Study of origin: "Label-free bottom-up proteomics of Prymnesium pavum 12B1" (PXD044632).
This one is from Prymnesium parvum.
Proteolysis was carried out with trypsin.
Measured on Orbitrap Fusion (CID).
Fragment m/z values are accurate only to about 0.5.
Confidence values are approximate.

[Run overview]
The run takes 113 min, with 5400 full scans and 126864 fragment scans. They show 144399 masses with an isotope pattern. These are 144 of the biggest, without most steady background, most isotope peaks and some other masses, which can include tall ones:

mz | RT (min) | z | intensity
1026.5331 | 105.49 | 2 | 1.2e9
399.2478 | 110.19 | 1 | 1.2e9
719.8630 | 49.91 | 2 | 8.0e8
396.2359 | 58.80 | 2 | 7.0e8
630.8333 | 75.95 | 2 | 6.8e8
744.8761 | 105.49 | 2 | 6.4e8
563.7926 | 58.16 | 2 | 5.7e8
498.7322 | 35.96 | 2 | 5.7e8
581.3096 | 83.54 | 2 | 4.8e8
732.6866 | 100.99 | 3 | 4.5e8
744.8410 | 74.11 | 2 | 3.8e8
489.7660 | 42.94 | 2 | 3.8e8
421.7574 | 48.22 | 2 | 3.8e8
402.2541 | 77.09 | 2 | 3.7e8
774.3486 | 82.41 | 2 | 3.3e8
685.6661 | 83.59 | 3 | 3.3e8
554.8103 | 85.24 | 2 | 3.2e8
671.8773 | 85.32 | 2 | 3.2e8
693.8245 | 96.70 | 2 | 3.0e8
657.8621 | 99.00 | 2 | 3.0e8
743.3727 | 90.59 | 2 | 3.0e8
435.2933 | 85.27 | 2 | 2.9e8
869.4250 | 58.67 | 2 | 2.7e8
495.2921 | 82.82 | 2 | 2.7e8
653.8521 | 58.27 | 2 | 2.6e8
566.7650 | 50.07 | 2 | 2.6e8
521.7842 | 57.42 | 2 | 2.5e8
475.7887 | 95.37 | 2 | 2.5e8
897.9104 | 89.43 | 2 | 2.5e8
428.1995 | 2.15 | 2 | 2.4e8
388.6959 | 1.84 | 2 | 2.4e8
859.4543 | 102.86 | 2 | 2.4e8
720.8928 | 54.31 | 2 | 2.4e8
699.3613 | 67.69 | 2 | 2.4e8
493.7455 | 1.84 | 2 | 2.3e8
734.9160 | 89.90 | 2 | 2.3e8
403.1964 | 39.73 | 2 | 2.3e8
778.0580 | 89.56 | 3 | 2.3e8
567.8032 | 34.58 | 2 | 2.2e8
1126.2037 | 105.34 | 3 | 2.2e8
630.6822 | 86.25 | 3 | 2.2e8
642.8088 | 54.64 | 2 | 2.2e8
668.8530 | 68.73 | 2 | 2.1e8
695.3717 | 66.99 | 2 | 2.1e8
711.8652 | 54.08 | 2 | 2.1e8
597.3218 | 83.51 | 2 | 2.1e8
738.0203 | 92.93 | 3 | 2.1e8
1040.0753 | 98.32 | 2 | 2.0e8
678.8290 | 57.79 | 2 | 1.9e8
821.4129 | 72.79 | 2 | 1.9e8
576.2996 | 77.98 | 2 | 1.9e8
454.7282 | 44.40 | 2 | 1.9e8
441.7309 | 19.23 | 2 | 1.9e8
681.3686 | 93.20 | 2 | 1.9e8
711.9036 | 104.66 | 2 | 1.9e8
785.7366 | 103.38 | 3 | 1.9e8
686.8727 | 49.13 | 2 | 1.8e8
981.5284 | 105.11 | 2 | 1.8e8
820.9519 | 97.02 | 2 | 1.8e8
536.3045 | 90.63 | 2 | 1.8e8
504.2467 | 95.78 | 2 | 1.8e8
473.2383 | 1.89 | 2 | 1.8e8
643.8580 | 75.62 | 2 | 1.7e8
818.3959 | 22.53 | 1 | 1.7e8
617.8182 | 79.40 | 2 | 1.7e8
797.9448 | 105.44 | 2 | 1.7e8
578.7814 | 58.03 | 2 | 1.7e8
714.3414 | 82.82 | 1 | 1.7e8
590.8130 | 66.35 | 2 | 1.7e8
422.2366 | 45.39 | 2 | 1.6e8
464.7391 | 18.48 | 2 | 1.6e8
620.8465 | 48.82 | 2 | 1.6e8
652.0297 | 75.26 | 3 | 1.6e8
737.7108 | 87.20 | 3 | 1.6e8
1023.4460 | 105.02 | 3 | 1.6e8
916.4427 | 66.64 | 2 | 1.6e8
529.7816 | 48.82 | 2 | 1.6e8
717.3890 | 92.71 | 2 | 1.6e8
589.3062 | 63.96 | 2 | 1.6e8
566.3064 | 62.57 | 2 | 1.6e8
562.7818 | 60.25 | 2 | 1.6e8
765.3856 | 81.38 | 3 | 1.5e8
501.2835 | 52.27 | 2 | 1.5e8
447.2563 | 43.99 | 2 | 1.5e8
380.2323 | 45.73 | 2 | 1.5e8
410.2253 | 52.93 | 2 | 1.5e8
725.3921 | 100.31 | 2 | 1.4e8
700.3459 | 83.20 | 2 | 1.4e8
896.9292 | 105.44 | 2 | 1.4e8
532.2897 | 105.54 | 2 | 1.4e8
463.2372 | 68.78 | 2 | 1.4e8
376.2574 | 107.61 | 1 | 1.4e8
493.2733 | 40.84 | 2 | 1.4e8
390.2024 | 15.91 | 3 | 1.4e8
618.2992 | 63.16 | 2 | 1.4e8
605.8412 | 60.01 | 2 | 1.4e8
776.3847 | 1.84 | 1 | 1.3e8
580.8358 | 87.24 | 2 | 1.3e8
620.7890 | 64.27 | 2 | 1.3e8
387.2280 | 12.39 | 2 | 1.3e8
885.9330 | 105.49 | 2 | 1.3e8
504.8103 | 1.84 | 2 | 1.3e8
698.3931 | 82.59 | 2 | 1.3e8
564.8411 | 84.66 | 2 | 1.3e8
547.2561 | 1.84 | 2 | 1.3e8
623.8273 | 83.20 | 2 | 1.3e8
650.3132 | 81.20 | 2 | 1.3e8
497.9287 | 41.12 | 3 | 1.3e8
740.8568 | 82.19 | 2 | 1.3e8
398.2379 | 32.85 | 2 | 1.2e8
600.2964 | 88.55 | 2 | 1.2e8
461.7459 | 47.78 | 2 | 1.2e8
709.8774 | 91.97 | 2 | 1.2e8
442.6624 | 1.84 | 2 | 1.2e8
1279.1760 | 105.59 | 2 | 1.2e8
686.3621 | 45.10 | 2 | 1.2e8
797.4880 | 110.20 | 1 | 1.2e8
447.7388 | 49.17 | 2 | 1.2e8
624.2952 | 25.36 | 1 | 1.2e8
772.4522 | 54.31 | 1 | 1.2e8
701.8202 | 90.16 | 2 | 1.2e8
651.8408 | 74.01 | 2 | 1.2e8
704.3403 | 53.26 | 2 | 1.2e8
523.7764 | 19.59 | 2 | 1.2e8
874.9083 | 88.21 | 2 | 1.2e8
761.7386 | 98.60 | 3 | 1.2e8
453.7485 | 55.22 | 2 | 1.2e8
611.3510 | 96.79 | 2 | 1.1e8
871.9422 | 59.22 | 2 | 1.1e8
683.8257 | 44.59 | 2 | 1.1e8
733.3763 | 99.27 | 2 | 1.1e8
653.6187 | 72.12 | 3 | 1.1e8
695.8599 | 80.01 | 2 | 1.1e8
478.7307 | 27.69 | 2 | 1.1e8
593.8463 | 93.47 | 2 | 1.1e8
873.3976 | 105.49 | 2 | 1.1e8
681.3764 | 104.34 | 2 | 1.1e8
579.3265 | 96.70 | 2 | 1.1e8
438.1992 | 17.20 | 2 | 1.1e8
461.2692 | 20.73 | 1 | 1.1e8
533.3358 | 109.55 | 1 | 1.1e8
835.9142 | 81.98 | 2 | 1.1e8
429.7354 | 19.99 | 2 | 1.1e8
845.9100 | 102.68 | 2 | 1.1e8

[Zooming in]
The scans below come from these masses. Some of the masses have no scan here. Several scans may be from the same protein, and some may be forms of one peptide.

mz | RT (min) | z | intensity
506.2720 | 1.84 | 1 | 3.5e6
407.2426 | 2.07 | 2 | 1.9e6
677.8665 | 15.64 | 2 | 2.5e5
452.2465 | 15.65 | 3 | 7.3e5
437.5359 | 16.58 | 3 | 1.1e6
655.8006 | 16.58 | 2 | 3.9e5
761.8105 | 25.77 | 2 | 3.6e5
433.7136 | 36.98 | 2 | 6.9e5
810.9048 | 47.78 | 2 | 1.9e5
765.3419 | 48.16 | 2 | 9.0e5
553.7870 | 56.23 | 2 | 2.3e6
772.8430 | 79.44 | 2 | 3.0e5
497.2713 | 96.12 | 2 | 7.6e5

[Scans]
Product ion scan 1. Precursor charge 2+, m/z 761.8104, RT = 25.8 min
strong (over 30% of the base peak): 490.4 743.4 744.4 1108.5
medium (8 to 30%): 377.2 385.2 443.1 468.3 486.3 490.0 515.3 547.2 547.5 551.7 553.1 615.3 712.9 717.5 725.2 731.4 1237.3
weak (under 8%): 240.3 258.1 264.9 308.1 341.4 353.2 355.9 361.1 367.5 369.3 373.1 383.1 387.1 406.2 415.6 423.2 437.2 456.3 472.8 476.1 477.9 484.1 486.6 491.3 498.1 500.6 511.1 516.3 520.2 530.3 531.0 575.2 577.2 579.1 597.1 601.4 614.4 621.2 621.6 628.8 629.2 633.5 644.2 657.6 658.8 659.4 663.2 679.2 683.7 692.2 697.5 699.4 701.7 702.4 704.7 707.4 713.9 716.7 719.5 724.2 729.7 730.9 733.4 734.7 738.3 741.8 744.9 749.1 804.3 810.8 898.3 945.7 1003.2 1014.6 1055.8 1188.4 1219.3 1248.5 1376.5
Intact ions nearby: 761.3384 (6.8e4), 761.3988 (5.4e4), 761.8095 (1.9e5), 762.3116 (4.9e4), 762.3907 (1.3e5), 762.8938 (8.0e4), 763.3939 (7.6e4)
Putative IDs:
1) GVEEPENM(ox)TDEEK	90%
From: Uncharacterized protein (AB1Y20_011073, A0AB34IPF2)
Marked peaks: y9 1108.5, y10 1237.3, b7-NH3 738.3, y5 621.2, y4 520.2, b12 1376.5

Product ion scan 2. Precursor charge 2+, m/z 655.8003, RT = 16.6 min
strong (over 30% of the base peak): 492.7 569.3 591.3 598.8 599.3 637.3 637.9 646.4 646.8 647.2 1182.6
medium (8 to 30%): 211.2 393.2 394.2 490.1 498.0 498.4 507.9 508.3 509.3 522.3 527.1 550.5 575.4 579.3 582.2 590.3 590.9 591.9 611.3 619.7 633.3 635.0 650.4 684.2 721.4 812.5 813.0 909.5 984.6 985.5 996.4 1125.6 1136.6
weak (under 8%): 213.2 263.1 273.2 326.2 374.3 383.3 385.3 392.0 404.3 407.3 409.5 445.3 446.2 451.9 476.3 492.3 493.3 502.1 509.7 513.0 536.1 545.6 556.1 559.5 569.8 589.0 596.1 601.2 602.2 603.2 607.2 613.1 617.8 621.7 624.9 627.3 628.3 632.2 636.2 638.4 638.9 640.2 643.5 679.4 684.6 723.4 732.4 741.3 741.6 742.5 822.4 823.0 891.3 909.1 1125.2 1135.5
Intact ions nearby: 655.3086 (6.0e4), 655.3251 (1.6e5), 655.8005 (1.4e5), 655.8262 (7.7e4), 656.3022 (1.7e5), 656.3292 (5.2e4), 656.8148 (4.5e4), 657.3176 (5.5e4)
Putative IDs:
1) KGESSTAASMADR	99%
From: Uncharacterized protein (AB1Y20_011073, A0AB34IPF2)
Marked peaks: precursor-H2O++ 646.4, y12 1182.6, y10 996.4, b12 1136.6, y7 721.4, y6-NH3 633.3, y5 579.3, y6 650.4, b6 590.3, y9 909.5, y11 1125.6, y8 822.4, a4 374.3, b4-NH3 385.3, b7-H2O 643.5, b8 732.4, y2-NH3 273.2, y4 492.3

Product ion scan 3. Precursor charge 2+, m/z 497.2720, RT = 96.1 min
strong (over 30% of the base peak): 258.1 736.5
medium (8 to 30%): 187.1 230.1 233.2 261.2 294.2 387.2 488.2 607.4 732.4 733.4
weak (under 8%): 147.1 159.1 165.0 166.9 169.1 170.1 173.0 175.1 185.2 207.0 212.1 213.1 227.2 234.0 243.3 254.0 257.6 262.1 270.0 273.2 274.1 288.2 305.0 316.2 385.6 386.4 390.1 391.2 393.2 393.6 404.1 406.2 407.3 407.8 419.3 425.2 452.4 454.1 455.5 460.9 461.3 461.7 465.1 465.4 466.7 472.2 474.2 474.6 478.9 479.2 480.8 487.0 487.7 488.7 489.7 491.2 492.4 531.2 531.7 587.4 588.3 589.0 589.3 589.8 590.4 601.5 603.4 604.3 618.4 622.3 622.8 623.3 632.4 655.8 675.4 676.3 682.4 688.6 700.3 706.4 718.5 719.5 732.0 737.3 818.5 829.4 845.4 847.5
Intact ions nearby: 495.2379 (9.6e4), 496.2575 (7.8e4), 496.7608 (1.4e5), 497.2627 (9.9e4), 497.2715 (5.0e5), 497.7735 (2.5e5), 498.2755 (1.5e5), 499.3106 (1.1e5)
Putative IDs:
1) AWELTVFK	95%
From: Uncharacterized protein (AB1Y20_011073, A0AB34IPF2)
Marked peaks: y6 736.5, b2 258.1, y5 607.4, precursor-H2O++ 488.2, b3 387.2, a2 230.1, y2 294.2, imm(W) 159.1, y6 isotope 737.3, b6 700.3

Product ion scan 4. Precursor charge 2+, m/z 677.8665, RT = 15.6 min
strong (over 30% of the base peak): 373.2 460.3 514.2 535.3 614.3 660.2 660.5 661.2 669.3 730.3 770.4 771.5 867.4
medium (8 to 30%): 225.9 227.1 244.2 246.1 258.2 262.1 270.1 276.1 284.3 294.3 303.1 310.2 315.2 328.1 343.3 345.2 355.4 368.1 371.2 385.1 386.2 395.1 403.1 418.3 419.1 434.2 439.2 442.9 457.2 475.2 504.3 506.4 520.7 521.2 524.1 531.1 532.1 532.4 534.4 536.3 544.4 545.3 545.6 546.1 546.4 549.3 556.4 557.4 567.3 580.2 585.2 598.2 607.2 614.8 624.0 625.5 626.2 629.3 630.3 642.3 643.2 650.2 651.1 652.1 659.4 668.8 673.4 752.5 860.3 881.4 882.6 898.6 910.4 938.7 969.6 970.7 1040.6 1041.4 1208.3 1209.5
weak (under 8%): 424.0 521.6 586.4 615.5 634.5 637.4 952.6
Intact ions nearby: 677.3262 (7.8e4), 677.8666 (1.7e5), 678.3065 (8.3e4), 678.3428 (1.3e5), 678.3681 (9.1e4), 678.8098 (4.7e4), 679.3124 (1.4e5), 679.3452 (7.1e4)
Putative IDs:
1) TAAAAAQPKPSVDK	99%
From: Uncharacterized protein (AB1Y20_011073, A0AB34IPF2)
Marked peaks: y7 770.4, precursor-H2O++ 669.3, y7 isotope 771.5, y5 545.3, b5-H2O 368.1, y9 969.6, b7 585.2, y10 1040.6, y6 673.4, b4 315.2, y9 isotope 970.7, b6 457.2, b5 386.2, b6-H2O 439.2, b7-H2O 567.3, b3 244.2, y8 898.6, y2 262.1, b7 isotope 586.4, y9-NH3 952.6

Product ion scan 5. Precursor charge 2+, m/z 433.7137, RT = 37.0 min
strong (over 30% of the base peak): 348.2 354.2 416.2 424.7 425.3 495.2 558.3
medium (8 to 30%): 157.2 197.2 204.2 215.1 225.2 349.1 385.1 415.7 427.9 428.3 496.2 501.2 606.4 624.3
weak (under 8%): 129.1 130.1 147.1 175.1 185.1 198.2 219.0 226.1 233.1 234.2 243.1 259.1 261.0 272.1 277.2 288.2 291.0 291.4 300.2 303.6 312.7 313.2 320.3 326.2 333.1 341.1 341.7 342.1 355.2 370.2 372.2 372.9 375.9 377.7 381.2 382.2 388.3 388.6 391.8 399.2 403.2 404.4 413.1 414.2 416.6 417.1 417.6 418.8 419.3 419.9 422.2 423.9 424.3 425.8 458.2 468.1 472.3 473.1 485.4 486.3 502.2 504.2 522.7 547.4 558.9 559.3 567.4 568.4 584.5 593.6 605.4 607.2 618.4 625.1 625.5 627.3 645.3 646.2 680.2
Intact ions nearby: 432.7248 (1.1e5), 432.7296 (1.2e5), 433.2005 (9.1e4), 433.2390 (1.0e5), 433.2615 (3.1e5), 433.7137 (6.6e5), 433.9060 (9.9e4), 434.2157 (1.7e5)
Putative IDs:
1) EIEFGSGK	95%
From: Uncharacterized protein (AB1Y20_011073, A0AB34IPF2)
Marked peaks: precursor-H2O++ 424.7, y4 348.2, y5 495.2, b3-H2O 354.2, b5-H2O 558.3, b4-H2O 501.2, b2-H2O 225.2, y6 624.3, y2 204.2, y5 isotope 496.2, y6-H2O 606.4, a2 215.1, b4-H2O isotope 502.2, b6-H2O 645.3, b2 243.1, b3-H2O isotope 355.2, b3 372.2, y6 isotope 625.1, y1 147.1, b6-H2O isotope 646.2

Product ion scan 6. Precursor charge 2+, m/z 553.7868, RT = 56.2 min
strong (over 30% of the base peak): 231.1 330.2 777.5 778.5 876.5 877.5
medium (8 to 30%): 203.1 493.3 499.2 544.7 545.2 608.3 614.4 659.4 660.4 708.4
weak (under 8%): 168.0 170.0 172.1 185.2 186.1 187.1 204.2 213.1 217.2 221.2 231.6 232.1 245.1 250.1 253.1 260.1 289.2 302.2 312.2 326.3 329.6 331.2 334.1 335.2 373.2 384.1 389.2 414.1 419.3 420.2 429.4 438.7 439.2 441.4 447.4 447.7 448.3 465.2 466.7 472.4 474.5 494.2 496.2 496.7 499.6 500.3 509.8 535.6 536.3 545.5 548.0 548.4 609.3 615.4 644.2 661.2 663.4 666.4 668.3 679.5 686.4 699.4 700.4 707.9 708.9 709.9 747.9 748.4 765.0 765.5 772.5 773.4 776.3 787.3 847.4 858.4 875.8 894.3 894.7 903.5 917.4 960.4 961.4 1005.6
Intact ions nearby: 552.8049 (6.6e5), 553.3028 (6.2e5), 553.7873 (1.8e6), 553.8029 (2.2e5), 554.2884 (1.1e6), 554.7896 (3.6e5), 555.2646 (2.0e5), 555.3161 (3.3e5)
Putative IDs:
1) TEVYDPAAIK	99%
From: Uncharacterized protein (AB1Y20_011073, A0AB34IPF2)
Marked peaks: y8 876.5, b2 231.1, y7 777.5, y8 isotope 877.5, b3 330.2, y7 isotope 778.5, a2 203.1, y6 614.4, precursor-H2O++ 544.7, y5 499.2, b4 493.3, b5 608.3, y6 isotope 615.4, b9 960.4, a4 465.2, y2 260.1, b4 isotope 494.2, b9 isotope 961.4, b5 isotope 609.3, a7 748.4, b2-H2O 213.1, b8 847.4

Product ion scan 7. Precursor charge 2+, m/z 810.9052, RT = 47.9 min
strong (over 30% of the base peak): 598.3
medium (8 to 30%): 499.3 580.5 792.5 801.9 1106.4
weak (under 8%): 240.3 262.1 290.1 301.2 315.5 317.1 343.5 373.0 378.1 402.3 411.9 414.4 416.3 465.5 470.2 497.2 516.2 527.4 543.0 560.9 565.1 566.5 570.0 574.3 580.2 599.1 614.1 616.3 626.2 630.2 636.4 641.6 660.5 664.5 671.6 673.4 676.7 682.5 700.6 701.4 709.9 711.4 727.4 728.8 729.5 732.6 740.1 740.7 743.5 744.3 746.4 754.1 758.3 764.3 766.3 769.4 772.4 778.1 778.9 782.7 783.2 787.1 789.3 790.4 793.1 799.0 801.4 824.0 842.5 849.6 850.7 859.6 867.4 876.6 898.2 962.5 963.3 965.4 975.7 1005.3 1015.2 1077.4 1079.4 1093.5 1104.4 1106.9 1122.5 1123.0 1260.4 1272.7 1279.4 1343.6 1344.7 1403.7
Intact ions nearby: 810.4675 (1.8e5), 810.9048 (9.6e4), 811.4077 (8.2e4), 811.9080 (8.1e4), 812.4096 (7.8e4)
Relative to scan 6, the neutral mass is about 514.24 Da heavier. Shared peaks include scan 6's y5 and y6. Moved by the same mass: that scan's b5 to 1122.5 (b9 here).
Putative IDs:
1) EEQKTEVYDPAAIK	98%
From: Uncharacterized protein (AB1Y20_011073, A0AB34IPF2)
Marked peaks: b5-H2O 598.3, precursor-H2O++ 801.9, y5 499.3, y10 1106.4, y13++ 746.4, b9 1122.5, y9 1005.3, y4 402.3, b5 616.3, y6 614.1, b12-H2O 1343.6

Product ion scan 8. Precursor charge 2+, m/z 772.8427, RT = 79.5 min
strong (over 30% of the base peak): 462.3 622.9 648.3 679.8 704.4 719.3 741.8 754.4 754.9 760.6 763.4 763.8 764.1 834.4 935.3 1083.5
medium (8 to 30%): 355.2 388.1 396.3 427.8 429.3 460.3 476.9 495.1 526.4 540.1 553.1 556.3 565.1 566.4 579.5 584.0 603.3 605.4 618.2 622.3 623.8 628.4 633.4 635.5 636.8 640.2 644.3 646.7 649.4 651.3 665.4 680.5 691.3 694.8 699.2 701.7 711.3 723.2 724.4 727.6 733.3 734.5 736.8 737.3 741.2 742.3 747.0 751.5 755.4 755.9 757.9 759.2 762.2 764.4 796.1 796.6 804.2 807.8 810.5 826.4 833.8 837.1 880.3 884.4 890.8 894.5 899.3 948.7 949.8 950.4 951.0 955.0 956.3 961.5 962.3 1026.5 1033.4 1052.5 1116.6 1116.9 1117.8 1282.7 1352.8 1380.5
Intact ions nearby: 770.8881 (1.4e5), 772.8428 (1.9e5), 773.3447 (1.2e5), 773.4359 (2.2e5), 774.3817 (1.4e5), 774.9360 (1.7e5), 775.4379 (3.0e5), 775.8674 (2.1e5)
Putative IDs:
1) ADNPNAQDAWTWR	99%
From: Kinesin-like protein (AB1Y20_012836, A0AB34IKH0)
Marked peaks: precursor-H2O++ 763.8, y3 462.3, y11++ 679.8, y5 719.3, y10++ 622.9, y4 648.3, y6 834.4, b10 1083.5, b8 826.4, b7 711.3, y8 1033.4

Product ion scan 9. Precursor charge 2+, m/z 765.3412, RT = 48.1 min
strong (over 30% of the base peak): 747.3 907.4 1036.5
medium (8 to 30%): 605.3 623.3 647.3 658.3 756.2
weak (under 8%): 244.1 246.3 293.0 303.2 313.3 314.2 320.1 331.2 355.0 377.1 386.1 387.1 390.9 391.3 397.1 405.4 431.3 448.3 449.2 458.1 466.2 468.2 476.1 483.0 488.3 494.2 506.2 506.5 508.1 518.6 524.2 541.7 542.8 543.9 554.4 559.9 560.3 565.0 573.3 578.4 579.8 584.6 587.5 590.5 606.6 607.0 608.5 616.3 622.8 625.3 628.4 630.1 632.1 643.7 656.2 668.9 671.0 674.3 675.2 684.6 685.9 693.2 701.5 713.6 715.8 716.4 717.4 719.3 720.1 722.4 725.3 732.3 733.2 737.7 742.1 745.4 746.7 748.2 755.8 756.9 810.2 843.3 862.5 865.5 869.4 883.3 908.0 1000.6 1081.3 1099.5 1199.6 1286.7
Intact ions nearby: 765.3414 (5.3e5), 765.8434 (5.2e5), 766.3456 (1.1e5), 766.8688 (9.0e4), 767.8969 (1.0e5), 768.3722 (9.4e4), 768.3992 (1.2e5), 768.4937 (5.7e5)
Putative IDs:
1) SGVSYEPYSEQQR	99%
From: Kinesin-like protein (AB1Y20_012836, A0AB34IKH0)
Marked peaks: y7 907.4, y8 1036.5, b6 623.3, b6-H2O 605.3, precursor-H2O++ 756.2, y5 647.3, y3 431.3, y10 1286.7, b5 494.2, y4 560.3, a5 466.2, b8-H2O 865.5, b8 883.3, b10 1099.5, b4 331.2, b3 244.1

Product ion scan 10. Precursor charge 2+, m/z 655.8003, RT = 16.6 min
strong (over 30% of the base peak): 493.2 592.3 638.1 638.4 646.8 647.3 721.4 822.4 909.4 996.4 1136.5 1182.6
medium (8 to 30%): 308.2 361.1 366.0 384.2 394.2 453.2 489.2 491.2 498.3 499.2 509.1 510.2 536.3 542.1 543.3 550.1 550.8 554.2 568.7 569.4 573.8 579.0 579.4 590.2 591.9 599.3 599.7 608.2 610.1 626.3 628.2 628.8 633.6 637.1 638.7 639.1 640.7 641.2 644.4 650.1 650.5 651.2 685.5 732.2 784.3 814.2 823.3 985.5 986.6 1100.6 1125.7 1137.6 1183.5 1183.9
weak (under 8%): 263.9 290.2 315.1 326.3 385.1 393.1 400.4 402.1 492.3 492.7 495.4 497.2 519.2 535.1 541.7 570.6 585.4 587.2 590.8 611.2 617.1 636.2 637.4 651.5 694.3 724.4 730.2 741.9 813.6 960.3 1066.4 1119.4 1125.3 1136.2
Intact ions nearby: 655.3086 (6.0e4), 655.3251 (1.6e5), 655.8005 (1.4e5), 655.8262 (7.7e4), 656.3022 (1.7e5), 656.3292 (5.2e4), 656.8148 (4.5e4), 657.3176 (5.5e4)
The same precursor as scan 2 and at about the same time. Shared peaks include that scan's b12, y5, y7, y8, y9, y10 and y12.
Putative IDs:
1) KGESSTAASMADR	99%
From: Uncharacterized protein (AB1Y20_011073, A0AB34IPF2)
Marked peaks: precursor-H2O++ 646.8, y12 1182.6, y8 822.4, y9 909.4, y10 996.4, b12 1136.5, y7 721.4, b12 isotope 1137.6, y12 isotope 1183.5, b5 489.2, y8 isotope 823.3, b4-H2O 384.2, b7-NH3 644.4, y3 or y7++ 361.1, y5 579.4, y12++ 591.9, b12-NH3 1119.4, b3 315.1, b4 402.1, y2 290.2

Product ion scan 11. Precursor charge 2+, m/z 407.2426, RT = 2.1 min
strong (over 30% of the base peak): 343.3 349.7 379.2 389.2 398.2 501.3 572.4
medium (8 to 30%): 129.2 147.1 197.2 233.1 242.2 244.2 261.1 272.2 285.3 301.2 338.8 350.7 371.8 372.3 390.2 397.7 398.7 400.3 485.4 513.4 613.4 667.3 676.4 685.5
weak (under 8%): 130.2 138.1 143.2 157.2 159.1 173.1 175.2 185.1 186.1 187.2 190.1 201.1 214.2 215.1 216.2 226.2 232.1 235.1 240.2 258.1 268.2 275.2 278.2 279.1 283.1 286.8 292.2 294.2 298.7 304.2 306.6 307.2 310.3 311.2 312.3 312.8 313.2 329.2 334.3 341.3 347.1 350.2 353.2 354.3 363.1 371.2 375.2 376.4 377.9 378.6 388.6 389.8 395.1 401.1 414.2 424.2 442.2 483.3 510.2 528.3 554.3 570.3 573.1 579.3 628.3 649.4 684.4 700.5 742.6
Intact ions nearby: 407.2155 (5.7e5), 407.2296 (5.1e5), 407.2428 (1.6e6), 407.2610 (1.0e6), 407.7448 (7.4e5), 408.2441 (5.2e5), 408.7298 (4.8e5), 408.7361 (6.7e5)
Putative IDs:
1) AGLAEKPK	99%
From: Uncharacterized protein (AB1Y20_011073, A0AB34IPF2)
Marked peaks: precursor-H2O++ 398.2, y5 572.4, y6++ 343.3, y4 501.3, y7++ 371.8, y3 372.3, b3 242.2, b2 129.2, y6 685.5, y1 147.1, y2 244.2, a4 285.3, b7 667.3, b5 442.2, b4 313.2, y2-H2O 226.2, y4-H2O 483.3, b7-H2O 649.4, y7 742.6, y3-H2O 354.3, b6 570.3, a3 214.2, b5-H2O 424.2

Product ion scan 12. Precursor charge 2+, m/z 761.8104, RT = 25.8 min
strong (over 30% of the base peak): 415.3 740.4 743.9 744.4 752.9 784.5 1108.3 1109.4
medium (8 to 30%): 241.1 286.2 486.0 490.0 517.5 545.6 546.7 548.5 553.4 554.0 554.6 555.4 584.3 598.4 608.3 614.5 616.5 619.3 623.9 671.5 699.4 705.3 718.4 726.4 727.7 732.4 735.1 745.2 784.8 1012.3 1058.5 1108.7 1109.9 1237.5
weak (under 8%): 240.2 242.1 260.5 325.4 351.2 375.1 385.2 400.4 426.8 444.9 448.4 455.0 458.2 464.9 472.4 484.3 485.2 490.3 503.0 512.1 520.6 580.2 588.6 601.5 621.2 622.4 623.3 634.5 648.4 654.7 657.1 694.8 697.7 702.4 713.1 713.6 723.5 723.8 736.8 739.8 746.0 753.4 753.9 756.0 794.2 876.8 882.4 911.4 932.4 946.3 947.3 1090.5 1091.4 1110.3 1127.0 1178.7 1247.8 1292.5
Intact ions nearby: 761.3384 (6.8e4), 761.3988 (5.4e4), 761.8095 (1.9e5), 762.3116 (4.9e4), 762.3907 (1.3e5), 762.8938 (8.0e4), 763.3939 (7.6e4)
The same precursor as scan 1 and at about the same time. Recurring here: that scan's y5, y9 and y10.
Putative IDs:
1) GVEEPENM(ox)TDEEK	99%
From: Uncharacterized protein (AB1Y20_011073, A0AB34IPF2)
Marked peaks: y9 1108.3, b4 415.3, precursor-H2O++ 752.9, y10++ 619.3, b3 286.2, y10 1237.5, y5 621.2, y7 882.4, a5 484.3

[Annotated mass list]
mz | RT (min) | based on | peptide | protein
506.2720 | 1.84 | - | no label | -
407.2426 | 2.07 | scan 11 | AGLAEKPK | Uncharacterized protein (A0AB34IPF2)
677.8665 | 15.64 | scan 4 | TAAAAAQPKPSVDK | Uncharacterized protein (A0AB34IPF2)
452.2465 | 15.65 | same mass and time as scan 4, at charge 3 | TAAAAAQPKPSVDK | Uncharacterized protein (A0AB34IPF2)
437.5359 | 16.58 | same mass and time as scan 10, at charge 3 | KGESSTAASMADR | Uncharacterized protein (A0AB34IPF2)
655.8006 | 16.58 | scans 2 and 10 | KGESSTAASMADR | Uncharacterized protein (A0AB34IPF2)
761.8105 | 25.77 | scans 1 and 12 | GVEEPENM(ox)TDEEK | Uncharacterized protein (A0AB34IPF2)
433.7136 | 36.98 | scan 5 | EIEFGSGK | Uncharacterized protein (A0AB34IPF2)
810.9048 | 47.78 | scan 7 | EEQKTEVYDPAAIK | Uncharacterized protein (A0AB34IPF2)
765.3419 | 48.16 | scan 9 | SGVSYEPYSEQQR | Kinesin-like protein (A0AB34IKH0)
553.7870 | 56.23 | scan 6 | TEVYDPAAIK | Uncharacterized protein (A0AB34IPF2)
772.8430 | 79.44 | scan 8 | ADNPNAQDAWTWR | Kinesin-like protein (A0AB34IKH0)
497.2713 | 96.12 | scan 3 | AWELTVFK | Uncharacterized protein (A0AB34IPF2)

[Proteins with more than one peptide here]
- Scans 1, 2, 3, 4, 5, 6, 7, 10, 11 and 12: 8 peptides of Uncharacterized protein (AB1Y20_011073, A0AB34IPF2). These scans cover residues 380-392, 977-984, 987-1000, 1038-1045, 1201-1208, 1378-1390 and 1508-1521 of its 2023 residues.
- Scans 8 and 9: 2 peptides of Kinesin-like protein (AB1Y20_012836, A0AB34IKH0). These scans cover residues 36-48 and 373-385 of its 716 residues.